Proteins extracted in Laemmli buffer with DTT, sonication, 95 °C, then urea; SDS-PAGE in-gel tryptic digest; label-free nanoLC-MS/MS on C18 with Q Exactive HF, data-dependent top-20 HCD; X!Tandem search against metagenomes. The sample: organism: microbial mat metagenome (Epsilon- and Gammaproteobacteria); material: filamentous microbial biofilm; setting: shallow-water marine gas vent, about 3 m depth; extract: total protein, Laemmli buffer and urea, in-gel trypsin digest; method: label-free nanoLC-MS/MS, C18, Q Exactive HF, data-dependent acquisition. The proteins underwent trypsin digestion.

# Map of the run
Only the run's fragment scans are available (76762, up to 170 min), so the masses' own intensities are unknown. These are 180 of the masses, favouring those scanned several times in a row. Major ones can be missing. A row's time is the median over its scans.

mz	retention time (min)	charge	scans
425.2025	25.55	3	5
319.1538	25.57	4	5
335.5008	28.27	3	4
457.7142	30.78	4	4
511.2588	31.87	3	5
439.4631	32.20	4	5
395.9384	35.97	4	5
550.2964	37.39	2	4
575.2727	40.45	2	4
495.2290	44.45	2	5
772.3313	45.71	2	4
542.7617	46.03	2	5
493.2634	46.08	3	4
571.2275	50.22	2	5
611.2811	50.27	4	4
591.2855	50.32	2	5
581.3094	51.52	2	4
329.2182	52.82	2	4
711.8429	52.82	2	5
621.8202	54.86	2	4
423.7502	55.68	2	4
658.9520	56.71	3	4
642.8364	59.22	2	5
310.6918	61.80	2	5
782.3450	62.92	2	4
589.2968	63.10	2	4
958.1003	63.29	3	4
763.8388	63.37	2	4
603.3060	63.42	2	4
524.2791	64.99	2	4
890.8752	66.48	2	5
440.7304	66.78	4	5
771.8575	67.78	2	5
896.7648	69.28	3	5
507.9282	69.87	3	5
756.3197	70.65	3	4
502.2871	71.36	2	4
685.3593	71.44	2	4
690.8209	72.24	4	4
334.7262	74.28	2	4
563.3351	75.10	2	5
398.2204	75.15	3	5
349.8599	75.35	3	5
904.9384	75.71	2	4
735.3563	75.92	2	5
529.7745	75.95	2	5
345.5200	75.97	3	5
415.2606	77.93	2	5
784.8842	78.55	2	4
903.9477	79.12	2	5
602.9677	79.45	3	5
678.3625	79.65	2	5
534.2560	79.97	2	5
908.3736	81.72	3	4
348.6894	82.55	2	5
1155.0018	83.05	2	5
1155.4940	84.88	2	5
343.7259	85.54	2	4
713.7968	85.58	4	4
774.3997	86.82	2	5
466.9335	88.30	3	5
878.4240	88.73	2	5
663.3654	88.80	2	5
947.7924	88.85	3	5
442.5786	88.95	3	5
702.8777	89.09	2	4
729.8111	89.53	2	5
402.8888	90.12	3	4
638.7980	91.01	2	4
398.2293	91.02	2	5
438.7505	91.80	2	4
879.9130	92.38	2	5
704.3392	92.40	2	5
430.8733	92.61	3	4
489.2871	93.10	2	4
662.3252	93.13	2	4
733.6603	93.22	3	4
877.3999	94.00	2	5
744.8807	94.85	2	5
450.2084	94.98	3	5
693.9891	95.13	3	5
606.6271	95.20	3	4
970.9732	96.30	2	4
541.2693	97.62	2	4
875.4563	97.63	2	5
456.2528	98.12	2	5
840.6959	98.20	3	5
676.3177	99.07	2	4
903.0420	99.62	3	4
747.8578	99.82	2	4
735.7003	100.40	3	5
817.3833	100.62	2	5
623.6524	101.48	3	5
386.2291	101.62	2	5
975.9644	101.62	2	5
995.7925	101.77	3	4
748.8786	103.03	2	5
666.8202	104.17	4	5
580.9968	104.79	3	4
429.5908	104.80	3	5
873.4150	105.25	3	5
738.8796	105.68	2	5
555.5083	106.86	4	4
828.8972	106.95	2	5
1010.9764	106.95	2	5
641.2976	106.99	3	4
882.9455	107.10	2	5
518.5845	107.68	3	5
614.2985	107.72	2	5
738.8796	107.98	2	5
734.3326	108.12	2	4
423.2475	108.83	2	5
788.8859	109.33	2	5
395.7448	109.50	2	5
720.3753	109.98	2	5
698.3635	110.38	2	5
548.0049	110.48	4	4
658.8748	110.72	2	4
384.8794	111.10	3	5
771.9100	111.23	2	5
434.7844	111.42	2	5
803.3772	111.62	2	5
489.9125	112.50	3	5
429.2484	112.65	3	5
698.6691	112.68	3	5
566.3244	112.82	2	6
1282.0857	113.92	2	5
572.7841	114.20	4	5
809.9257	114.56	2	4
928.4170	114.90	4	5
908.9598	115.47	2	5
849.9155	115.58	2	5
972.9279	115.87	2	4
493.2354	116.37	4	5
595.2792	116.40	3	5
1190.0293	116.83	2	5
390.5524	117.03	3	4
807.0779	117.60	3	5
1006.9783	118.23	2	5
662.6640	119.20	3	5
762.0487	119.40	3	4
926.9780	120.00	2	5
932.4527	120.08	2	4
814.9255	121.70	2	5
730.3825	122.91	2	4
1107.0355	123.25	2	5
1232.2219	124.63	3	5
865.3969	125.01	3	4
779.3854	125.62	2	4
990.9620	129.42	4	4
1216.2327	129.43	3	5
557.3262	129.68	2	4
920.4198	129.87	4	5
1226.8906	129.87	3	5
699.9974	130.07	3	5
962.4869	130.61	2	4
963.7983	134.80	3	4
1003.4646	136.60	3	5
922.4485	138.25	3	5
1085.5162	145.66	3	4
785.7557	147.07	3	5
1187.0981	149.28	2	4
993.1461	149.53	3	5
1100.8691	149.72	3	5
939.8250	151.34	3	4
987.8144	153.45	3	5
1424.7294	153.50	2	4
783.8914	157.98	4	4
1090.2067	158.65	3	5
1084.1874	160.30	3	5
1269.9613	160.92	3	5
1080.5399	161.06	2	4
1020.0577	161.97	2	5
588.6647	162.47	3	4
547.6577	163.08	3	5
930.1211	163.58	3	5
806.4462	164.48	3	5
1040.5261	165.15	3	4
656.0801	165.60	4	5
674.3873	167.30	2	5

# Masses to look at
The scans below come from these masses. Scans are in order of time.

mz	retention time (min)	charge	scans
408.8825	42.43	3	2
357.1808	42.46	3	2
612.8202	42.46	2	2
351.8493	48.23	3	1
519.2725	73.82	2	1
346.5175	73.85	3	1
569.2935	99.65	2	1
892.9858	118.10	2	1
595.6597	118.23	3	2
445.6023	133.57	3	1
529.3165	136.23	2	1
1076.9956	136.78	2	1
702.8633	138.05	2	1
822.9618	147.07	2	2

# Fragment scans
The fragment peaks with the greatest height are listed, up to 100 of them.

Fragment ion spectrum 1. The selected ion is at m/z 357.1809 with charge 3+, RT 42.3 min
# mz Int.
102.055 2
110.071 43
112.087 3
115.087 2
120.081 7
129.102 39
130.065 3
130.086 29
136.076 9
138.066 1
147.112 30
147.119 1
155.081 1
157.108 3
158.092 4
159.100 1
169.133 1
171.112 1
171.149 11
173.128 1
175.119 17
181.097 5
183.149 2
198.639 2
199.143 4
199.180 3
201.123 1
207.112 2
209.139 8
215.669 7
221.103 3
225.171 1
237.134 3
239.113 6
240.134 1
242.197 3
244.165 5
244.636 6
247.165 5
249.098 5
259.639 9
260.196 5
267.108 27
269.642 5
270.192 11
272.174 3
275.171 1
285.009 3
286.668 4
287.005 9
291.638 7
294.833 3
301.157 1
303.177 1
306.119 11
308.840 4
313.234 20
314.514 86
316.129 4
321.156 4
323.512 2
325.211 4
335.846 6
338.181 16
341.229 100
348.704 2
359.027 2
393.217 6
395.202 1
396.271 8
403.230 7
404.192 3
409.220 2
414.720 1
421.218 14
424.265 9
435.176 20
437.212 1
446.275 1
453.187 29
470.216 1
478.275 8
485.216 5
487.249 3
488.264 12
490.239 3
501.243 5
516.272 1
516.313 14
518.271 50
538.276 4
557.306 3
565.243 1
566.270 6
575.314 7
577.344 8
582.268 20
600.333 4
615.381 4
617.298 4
Matches:
1. RLAM[+15.9949]PM[+15.9949]YR [high]
Assigned peaks:
- immonium R-17, 112.087
- immonium Y, 136.076
- y1-18, 157.108
- y1-17, 158.092
- y1, 175.119
- a2, 242.197
- b4(2+), 244.636
- y4-64(2+), 259.639
- b2, 270.192
- y4(2+), 291.638
- a3, 313.234
- int(AM[+15.9949]P), 316.129
- y2-17, 321.156
- precursor-64(3+), 335.846
- y2, 338.181
- b3, 341.229
- y3-64, 421.218
- b4-64, 424.265
- y3, 485.216
- b4, 488.264
- y4-64, 518.271
- y4-17, 565.243
- y4, 582.268

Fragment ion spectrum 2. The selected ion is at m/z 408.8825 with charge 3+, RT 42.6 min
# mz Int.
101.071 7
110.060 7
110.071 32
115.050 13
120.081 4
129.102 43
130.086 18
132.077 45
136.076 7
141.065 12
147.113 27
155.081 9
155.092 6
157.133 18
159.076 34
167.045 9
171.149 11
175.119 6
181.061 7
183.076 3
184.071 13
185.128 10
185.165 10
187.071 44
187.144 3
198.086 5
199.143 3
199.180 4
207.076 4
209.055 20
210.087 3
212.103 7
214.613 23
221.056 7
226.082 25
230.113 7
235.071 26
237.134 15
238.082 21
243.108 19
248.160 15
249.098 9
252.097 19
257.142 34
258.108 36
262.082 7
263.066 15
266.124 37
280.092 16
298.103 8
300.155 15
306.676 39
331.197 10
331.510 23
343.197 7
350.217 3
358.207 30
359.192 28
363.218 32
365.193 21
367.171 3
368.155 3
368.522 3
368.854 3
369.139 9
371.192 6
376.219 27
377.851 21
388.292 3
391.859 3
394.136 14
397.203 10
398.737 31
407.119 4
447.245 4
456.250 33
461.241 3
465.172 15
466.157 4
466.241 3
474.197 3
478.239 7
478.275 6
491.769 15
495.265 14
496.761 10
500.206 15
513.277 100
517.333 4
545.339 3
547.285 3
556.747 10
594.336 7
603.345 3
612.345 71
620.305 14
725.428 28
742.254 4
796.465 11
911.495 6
Matches:
1. NQADALVHQTK [high]
Assigned peaks:
- immonium Q, 101.071
- immonium H, 110.071
- y1-18, 129.102
- y1-17, 130.086
- y1, 147.113
- int(AL-28), 157.133
- int(AD-28), 159.076
- int(AL), 185.128
- int(AD), 187.071
- int(QT-18), 212.103
- b2-17, 226.082
- int(QT), 230.113
- int(VH), 237.134
- b2, 243.108
- y2, 248.160
- y4(2+), 257.142
- int(ADA), 258.108
- int(HQ), 266.124
- int(DAL), 300.155
- y5(2+), 306.676
- int(LVH), 350.217
- y3-18, 358.207
- y3-17, 359.192
- y6(2+), 363.218
- int(VHQ), 365.193
- int(HQT), 367.171
- int(ADAL), 371.192
- y3, 376.219
- y7(2+), 398.737
- y8-18(2+), 447.245
- y8(2+), 456.250
- int(VHQT), 466.241
- int(LVHQ), 478.275
- y9(2+), 491.769
- y4-18, 495.265
- b5, 500.206
- y4, 513.277
- y10-17(2+), 547.285
- y5-18, 594.336
- y5, 612.345
- y6, 725.428
- y7, 796.465
- y8, 911.495

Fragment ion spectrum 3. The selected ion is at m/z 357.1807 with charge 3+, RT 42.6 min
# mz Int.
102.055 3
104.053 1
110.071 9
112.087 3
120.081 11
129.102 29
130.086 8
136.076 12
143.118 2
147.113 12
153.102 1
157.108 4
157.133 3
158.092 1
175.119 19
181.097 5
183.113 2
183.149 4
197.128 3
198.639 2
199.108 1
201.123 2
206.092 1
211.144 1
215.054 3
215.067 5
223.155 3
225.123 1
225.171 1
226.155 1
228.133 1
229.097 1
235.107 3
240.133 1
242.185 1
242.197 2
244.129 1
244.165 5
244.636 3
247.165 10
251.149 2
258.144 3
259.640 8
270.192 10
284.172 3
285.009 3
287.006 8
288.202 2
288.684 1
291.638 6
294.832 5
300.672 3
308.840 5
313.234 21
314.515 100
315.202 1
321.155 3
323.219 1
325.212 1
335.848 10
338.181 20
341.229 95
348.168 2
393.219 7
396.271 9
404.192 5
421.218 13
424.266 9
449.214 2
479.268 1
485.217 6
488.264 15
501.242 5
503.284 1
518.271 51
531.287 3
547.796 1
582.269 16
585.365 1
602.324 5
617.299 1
The same precursor as scan 1 and at about the same time. The peaks in common include that scan's b3, b4, b4(2+), y1, y2, y3, y4 and y4(2+).
Matches:
1. RLAM[+15.9949]PM[+15.9949]YR [high]
Assigned peaks:
- immonium M, 104.053
- immonium R-17, 112.087
- immonium Y, 136.076
- y1-18, 157.108
- y1-17, 158.092
- y1, 175.119
- a2, 242.197
- b4(2+), 244.636
- y4-64(2+), 259.640
- b2, 270.192
- y4(2+), 291.638
- a3, 313.234
- y2-17, 321.155
- b3-18, 323.219
- precursor-64(3+), 335.848
- y2, 338.181
- b3, 341.229
- y3-64, 421.218
- b4-64, 424.266
- y3, 485.217
- b4, 488.264
- y4-64, 518.271
- y4, 582.269

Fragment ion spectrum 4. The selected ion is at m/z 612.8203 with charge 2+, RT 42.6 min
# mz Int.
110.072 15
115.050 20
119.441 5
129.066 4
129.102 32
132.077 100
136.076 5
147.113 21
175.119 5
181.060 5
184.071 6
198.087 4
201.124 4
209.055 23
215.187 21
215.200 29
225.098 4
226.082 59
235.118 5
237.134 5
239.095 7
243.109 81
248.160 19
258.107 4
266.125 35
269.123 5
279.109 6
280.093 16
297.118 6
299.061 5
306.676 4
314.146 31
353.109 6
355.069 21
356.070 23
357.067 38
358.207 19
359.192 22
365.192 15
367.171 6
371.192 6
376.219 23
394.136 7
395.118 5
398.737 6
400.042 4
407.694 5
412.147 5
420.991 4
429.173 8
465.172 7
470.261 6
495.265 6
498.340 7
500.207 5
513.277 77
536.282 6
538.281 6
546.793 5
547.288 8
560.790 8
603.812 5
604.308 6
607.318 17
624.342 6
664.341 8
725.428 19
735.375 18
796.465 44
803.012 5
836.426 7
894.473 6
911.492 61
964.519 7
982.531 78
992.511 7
The same neutral mass as scan 2, at another charge and at about the same time. Shared peaks include that scan's y2, y3, y4, y5(2+), y6, y7, y7(2+) and y8.
Matches:
1. NQADALVHQTK [high]
Assigned peaks:
- immonium H, 110.072
- y1-18, 129.102
- y1, 147.113
- b2-18, 225.098
- b2-17, 226.082
- int(VH), 237.134
- b2, 243.109
- y2, 248.160
- int(ADA), 258.107
- int(HQ), 266.125
- b3-17, 297.118
- y5(2+), 306.676
- b3, 314.146
- y3-18, 358.207
- y3-17, 359.192
- int(VHQ), 365.192
- int(HQT), 367.171
- int(ADAL), 371.192
- y3, 376.219
- y7(2+), 398.737
- b4-17, 412.147
- b4, 429.173
- y4-18, 495.265
- b5, 500.207
- y4, 513.277
- y10-18(2+), 546.793
- y10-17(2+), 547.288
- precursor-18(2+), 603.812
- precursor-17(2+), 604.308
- y6, 725.428
- y7, 796.465
- y8-17, 894.473
- y8, 911.492
- y9-18, 964.519
- y9, 982.531

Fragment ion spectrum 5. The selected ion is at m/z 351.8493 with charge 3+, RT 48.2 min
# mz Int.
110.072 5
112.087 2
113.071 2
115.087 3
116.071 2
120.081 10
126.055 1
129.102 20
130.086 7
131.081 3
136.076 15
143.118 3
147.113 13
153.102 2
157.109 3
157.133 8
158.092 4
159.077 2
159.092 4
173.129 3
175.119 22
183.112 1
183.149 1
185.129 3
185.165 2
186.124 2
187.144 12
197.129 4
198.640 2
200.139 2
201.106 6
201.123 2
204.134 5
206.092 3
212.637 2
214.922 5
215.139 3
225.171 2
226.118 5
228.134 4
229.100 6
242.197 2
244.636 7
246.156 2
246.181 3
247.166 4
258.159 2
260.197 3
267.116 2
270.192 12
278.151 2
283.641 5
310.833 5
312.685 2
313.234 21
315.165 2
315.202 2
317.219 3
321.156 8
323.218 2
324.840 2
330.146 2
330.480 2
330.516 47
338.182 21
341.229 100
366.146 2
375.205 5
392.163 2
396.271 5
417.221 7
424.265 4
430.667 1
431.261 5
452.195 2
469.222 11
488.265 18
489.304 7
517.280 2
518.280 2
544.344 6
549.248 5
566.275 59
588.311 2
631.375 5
Against scan 3, the neutral mass is about 15.99 Da lighter. The peaks in common include scan 3's b2, b3, b4, b4(2+), y1 and y2. Shifted by that mass, divided by the ion's charge: scan 3's y3 to 469.222, y4 to 566.275, y4(2+) to 283.641.
Matches:
1. RLAM[+15.9949]PMYR [high]
Assigned peaks:
- immonium R-17, 112.087
- immonium Y, 136.076
- y1-18, 157.109
- int(LA-28), 157.133
- y1-17, 158.092
- y1, 175.119
- int(LA), 185.129
- int(PM-28), 201.106
- int(PM), 229.100
- a2, 242.197
- b4(2+), 244.636
- b2, 270.192
- y4(2+), 283.641
- a3, 313.234
- y2-17, 321.156
- b3-18, 323.218
- precursor-64(3+), 330.516
- y2, 338.182
- b3, 341.229
- int(PMY), 392.163
- b4-64, 424.265
- y3-17, 452.195
- y3, 469.222
- b4, 488.265
- y4-17, 549.248
- y4, 566.275

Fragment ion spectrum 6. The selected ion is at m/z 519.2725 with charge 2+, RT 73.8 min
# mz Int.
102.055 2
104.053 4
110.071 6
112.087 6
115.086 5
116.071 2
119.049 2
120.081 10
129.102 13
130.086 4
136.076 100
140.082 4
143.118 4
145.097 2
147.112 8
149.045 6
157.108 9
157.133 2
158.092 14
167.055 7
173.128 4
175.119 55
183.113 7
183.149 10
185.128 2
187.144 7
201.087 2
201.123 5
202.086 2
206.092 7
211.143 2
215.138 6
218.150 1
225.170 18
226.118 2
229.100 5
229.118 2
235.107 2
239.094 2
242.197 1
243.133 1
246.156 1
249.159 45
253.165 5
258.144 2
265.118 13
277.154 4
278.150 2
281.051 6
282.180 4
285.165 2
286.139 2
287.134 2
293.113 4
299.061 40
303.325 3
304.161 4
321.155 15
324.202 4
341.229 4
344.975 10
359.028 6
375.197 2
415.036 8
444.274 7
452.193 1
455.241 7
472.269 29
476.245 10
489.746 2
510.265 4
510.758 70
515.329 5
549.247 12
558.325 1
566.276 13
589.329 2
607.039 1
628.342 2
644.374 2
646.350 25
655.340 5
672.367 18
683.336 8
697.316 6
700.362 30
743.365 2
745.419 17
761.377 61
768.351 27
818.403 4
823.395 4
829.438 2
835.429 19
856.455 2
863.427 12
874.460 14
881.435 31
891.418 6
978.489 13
Relative to scan 5, this peptide measures about 16.00 Da lighter. Recurring here: that scan's b3, y1 and y4. Shifted by that mass: that scan's b4 to 472.269.
Matches:
1. RLAMPMYR [high]
Assigned peaks:
- immonium M, 104.053
- immonium R-17, 112.087
- immonium Y, 136.076
- y1-18, 157.108
- int(LA-28), 157.133
- y1-17, 158.092
- y1, 175.119
- int(LA), 185.128
- int(MP), 229.100
- a2, 242.197
- b2-17, 253.165
- b5(2+), 285.165
- y2-17, 321.155
- b3-17, 324.202
- b3, 341.229
- a4, 444.274
- y3-17, 452.193
- b4-17, 455.241
- b4, 472.269
- precursor-18(2+), 510.265
- precursor-17(2+), 510.758
- y4-17, 549.247
- y4, 566.276
- a6, 672.367
- b6-17, 683.336
- y5, 697.316
- b6, 700.362
- y6, 768.351
- a7, 835.429
- b7, 863.427
- y7, 881.435

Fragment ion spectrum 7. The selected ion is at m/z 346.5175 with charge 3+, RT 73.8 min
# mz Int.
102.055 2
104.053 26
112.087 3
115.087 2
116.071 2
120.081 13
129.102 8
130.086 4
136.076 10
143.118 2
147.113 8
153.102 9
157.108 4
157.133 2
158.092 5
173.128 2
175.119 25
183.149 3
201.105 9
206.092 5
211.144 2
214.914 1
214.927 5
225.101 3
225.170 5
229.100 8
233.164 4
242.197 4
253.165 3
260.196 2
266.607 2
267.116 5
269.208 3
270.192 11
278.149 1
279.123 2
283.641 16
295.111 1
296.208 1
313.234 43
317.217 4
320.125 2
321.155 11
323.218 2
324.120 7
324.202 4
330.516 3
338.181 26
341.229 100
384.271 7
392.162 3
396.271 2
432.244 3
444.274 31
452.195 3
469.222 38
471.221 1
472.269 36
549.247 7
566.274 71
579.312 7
The same neutral mass as scan 6, at another charge and at about the same time. Shared peaks include scan 6's b3, b4, y1 and y4.
Matches:
1. RLAMPMYR [high]
Assigned peaks:
- immonium M, 104.053
- immonium R-17, 112.087
- immonium Y, 136.076
- y1-18, 157.108
- y1-17, 158.092
- y1, 175.119
- int(MP-28), 201.105
- int(MP), 229.100
- a2, 242.197
- b2-17, 253.165
- int(MY-28), 267.116
- b2, 270.192
- y4(2+), 283.641
- int(MY), 295.111
- a3, 313.234
- y2-17, 321.155
- b3-18, 323.218
- b3-17, 324.202
- y2, 338.181
- b3, 341.229
- int(PMY), 392.162
- a4, 444.274
- y3-17, 452.195
- y3, 469.222
- b4, 472.269
- y4-17, 549.247
- y4, 566.274

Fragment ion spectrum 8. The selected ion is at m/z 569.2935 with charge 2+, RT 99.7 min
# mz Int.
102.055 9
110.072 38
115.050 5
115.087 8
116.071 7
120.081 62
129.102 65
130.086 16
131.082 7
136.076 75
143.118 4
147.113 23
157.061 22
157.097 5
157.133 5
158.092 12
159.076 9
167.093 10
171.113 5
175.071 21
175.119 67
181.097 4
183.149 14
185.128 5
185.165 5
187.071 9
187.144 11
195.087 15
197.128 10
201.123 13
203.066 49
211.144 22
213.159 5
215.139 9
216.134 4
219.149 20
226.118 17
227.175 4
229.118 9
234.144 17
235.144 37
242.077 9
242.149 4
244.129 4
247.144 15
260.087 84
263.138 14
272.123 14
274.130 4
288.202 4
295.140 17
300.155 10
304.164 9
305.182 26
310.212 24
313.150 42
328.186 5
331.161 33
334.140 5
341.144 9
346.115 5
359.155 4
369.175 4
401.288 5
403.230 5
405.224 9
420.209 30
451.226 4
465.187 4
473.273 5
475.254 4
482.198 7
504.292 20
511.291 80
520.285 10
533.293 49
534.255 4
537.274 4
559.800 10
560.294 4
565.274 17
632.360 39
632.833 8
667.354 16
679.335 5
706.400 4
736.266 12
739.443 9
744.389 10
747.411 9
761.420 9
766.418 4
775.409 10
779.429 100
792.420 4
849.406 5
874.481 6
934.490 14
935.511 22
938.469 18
Matches:
1. SDGVFVLDASK [high]
Assigned peaks:
- immonium F, 120.081
- y1-18, 129.102
- y1-17, 130.086
- y1, 147.113
- a2, 175.071
- b2, 203.066
- y2-18, 216.134
- y2, 234.144
- b3-18, 242.077
- b3, 260.087
- int(DGV), 272.123
- int(LDA), 300.155
- int(GVF), 304.164
- y3, 305.182
- int(VLD), 328.186
- a4, 331.161
- b4-18, 341.144
- b4, 359.155
- y4, 420.209
- int(FVLD), 475.254
- y5, 533.293
- y6, 632.360
- y7-18, 761.420
- y7, 779.429
- y9, 935.511

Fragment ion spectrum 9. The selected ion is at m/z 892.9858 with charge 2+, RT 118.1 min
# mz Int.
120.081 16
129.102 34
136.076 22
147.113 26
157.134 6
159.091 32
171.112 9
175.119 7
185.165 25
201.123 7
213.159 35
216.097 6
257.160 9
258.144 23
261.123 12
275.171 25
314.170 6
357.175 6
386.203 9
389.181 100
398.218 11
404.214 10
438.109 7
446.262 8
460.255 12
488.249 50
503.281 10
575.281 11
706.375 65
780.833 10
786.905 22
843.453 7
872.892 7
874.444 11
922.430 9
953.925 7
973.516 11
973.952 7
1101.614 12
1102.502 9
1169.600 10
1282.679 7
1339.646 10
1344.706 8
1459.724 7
Matches:
1. VLIDNEKVQ[+0.9840]EIVEQK [high]
Assigned peaks:
- y1-18, 129.102
- y1, 147.113
- a2, 185.165
- b2, 213.159
- y2-18, 257.160
- y2-17, 258.144
- y2, 275.171
- int(VEQ), 357.175
- y3-18, 386.203
- b7-17(2+), 398.218
- y3, 404.214
- y4, 503.281
- y13(2+), 786.905
- y14(2+), 843.453
- y7, 874.444
- y8, 973.516
- y9, 1101.614
- b10, 1169.600
- b11, 1282.679
- y11, 1344.706
- y12, 1459.724

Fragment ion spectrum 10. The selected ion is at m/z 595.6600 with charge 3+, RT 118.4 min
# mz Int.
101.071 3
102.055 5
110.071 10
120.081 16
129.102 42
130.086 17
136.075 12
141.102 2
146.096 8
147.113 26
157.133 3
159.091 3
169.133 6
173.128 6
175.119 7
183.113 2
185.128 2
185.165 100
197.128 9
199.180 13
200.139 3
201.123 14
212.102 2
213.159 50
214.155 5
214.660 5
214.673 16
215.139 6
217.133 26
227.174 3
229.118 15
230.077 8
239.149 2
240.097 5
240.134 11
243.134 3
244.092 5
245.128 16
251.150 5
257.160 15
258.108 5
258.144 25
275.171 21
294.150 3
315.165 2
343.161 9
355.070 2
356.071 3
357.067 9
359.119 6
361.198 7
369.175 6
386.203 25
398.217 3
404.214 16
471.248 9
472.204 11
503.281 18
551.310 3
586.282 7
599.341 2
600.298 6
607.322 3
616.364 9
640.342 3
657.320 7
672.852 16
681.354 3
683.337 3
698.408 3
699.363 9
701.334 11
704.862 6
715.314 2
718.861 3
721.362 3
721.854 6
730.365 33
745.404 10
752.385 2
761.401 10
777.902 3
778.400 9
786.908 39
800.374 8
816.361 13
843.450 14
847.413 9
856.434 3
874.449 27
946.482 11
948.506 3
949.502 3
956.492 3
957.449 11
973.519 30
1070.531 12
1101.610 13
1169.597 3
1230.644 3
Same neutral mass as scan 9, at another charge and at about the same time. Recurring here: that scan's y2, y3, y4, y7, y8, y9, y13(2+) and y14(2+).
Matches:
1. VLIDNEKVQ[+0.9840]EIVEQK [high]
Assigned peaks:
- immonium Q, 101.071
- immonium E, 102.055
- y1-18, 129.102
- y1-17, 130.086
- y1, 147.113
- a2, 185.165
- int(LI-28), 199.180
- int(ID-28), 201.123
- b2, 213.159
- int(EI-28), 215.139
- int(LI), 227.174
- int(ID), 229.118
- int(DN), 230.077
- int(EQ-18), 240.097
- int(EI), 243.134
- int(NE), 244.092
- y2-18, 257.160
- int(EQ), 258.108
- y2-17, 258.144
- y2, 275.171
- int(IDN), 343.161
- int(DNE), 359.119
- y3-18, 386.203
- b7-17(2+), 398.217
- y3, 404.214
- int(IDNE), 472.204
- y4, 503.281
- y9(2+), 551.310
- y5-17, 599.341
- y10-17(2+), 607.322
- y5, 616.364
- y11(2+), 672.852
- y12-18(2+), 721.362
- y12-17(2+), 721.854
- y12(2+), 730.365
- y6, 745.404
- y13-18(2+), 777.902
- y13-17(2+), 778.400
- y13(2+), 786.908
- y14(2+), 843.450
- y7-18, 856.434
- y7, 874.449
- y8-17, 956.492
- y8, 973.519
- y9, 1101.610
- b10, 1169.597
- y10, 1230.644

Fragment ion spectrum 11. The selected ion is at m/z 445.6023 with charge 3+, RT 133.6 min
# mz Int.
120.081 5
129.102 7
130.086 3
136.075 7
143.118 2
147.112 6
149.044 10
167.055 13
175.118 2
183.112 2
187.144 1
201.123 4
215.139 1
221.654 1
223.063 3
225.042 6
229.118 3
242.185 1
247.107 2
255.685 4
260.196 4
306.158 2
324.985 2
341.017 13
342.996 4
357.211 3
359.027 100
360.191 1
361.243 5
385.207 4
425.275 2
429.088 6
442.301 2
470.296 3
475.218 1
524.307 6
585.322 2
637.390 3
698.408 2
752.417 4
Matches:
1. IKDILDLYTLK [high]
Assigned peaks:
- y1-18, 129.102
- y1-17, 130.086
- immonium Y, 136.075
- y1, 147.112
- b2, 242.185
- y2, 260.196
- b3, 357.211
- y3, 361.243
- a4, 442.301
- b4, 470.296
- y4, 524.307
- y5, 637.390
- b6, 698.408
- y6, 752.417

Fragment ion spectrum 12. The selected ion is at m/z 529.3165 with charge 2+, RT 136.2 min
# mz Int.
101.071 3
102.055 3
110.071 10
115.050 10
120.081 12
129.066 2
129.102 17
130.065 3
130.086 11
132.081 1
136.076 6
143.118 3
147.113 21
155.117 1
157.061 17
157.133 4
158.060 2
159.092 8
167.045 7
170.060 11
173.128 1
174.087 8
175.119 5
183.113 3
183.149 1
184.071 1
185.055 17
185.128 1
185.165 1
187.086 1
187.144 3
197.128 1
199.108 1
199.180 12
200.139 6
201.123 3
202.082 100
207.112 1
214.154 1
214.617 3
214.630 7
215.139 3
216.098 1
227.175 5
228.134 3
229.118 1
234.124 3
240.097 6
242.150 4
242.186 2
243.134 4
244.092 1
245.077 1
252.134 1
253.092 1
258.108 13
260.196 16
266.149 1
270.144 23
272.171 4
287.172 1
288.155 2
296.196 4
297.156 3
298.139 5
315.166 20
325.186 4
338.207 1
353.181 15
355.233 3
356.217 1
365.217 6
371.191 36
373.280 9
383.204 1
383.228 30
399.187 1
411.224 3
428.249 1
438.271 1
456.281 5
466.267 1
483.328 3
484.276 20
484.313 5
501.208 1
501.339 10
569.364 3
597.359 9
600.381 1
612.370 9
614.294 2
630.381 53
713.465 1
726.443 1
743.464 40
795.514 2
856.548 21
Matches:
1. SNLIEQLIK [low]
2. SNLLEQLIK [low]
Leucine and isoleucine cannot be told apart here.
Assigned peaks for the leading candidate:
- immonium Q, 101.071
- immonium E, 102.055
- y1-18, 129.102
- y1-17, 130.086
- y1, 147.113
- a2, 174.087
- b2-18, 184.071
- b2-17, 185.055
- int(LI-28), 199.180
- int(NL-28), 200.139
- b2, 202.082
- int(QL-28), 214.154
- int(IE-28), 215.139
- int(LI), 227.175
- int(NL), 228.134
- int(EQ-18), 240.097
- int(QL), 242.150
- y2-18, 242.186
- int(IE), 243.134
- int(EQ), 258.108
- y2, 260.196
- a3, 287.172
- b3-18, 297.156
- b3-17, 298.139
- b3, 315.166
- int(LIE-18), 338.207
- int(IEQ-18), 353.181
- int(QLI), 355.233
- int(LIE), 356.217
- int(IEQ), 371.191
- y3, 373.280
- b4-17, 411.224
- b4, 428.249
- y4-18, 483.328
- int(LIEQ), 484.276
- y4-17, 484.313
- y4, 501.339
- y5-18, 612.370
- y5, 630.381
- y6-17, 726.443
- y6, 743.464
- y7, 856.548

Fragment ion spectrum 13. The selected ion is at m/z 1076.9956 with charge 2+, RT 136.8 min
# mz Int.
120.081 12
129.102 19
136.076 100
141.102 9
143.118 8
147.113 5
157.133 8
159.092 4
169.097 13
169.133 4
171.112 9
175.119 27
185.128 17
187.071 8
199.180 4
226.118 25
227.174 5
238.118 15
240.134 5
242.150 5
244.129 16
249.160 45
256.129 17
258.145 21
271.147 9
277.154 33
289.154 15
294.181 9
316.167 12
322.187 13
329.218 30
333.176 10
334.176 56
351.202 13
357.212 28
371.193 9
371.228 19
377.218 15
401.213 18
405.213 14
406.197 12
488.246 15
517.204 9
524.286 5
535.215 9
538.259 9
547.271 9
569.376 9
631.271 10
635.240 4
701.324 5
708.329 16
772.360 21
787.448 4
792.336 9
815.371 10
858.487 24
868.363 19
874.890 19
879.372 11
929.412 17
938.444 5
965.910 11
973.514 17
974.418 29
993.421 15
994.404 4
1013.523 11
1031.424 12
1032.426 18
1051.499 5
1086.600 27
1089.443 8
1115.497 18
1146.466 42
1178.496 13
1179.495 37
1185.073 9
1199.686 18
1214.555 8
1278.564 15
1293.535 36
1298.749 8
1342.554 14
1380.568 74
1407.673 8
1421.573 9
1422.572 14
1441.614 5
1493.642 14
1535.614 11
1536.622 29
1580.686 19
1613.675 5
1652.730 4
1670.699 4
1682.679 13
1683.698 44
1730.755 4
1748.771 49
Matches:
1. VSGLKFNEDFFC[+57.0215]GYSPER with an M+1 precursor [medium]
Assigned peaks:
- immonium F, 120.081
- immonium Y, 136.076
- b2-18, 169.097
- y1, 175.119
- b3-18, 226.118
- b3, 244.129
- a4, 329.218
- b4, 357.212
- y3, 401.213
- y4, 488.246
- y6, 708.329
- y7, 868.363

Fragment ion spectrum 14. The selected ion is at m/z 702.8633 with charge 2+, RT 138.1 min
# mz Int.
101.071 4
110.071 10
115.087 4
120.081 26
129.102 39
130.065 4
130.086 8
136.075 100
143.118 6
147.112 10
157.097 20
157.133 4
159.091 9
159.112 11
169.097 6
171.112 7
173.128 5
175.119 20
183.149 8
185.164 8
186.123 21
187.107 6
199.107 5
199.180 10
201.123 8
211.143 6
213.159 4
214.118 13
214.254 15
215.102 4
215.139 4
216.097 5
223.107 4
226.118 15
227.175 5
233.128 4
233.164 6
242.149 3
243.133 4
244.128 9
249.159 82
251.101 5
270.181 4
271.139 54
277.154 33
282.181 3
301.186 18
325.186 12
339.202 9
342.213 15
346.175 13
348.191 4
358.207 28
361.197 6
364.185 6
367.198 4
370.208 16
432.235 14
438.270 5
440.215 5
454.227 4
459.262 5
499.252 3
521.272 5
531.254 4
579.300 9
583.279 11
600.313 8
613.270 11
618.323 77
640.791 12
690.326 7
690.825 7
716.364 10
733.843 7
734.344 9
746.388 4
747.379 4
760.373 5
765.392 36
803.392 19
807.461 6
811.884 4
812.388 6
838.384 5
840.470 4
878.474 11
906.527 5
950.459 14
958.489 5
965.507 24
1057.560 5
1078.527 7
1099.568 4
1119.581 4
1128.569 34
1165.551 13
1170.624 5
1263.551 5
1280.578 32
Matches:
1. YLYSLFPYGPGK [high]
Assigned peaks:
- immonium F, 120.081
- y1-18, 129.102
- y1-17, 130.086
- immonium Y, 136.075
- y1, 147.112
- int(SL-28), 173.128
- y2-18, 186.123
- y2-17, 187.107
- int(SL), 201.123
- int(YS-28), 223.107
- a2, 249.159
- int(YS), 251.101
- b2, 277.154
- y3, 301.186
- int(LYS-18), 346.175
- int(SLF), 348.191
- y4, 358.207
- int(LYS), 364.185
- b3, 440.215
- y5, 521.272
- y6, 618.323
- y7, 765.392
- y8, 878.474
- y9, 965.507
- y10, 1128.569

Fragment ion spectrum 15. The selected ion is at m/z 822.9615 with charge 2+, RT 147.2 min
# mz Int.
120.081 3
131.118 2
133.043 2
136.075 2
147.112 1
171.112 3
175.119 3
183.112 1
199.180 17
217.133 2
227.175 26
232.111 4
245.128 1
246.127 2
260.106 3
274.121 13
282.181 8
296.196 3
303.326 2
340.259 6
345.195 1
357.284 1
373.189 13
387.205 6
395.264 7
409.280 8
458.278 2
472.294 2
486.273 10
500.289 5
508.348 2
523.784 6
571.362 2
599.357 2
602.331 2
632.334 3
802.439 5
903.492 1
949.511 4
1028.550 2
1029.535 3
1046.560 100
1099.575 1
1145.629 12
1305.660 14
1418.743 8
Matches:
1. IIIC[+57.0215]VPFGLTQVER [high]
Assigned peaks:
- immonium F, 120.081
- immonium C(cam), 133.043
- int(GL), 171.112
- y1, 175.119
- a2, 199.180
- int(PF-28), 217.133
- b2, 227.175
- int(C[+57.0215]V-28), 232.111
- int(PF), 245.128
- int(IC[+57.0215]-28), 246.127
- int(C[+57.0215]V), 260.106
- int(IC[+57.0215]), 274.121
- b3, 340.259
- int(IC[+57.0215]V), 373.189
- int(IIC[+57.0215]), 387.205
- a4, 472.294
- int(IIC[+57.0215]V), 486.273
- b4, 500.289
- y9(2+), 523.784
- a5, 571.362
- b5, 599.357
- y5, 632.334
- y7, 802.439
- y8, 949.511
- y9-18, 1028.550
- y9-17, 1029.535
- y9, 1046.560
- y10, 1145.629
- y11, 1305.660
- y12, 1418.743

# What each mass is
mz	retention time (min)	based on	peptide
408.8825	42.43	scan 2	NQADALVHQTK
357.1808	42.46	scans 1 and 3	RLAM[+15.9949]PM[+15.9949]YR
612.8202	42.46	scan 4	NQADALVHQTK
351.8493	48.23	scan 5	RLAM[+15.9949]PMYR
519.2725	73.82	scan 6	RLAMPMYR
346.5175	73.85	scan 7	RLAMPMYR
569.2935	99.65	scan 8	SDGVFVLDASK
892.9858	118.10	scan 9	VLIDNEKVQ[+0.9840]EIVEQK
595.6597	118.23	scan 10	VLIDNEKVQ[+0.9840]EIVEQK
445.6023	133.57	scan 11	IKDILDLYTLK
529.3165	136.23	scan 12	SNLIEQLIK (I or L uncertain)
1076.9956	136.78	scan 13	VSGLKFNEDFFC[+57.0215]GYSPER with an M+1 precursor (uncertain)
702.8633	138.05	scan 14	YLYSLFPYGPGK
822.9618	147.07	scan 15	IIIC[+57.0215]VPFGLTQVER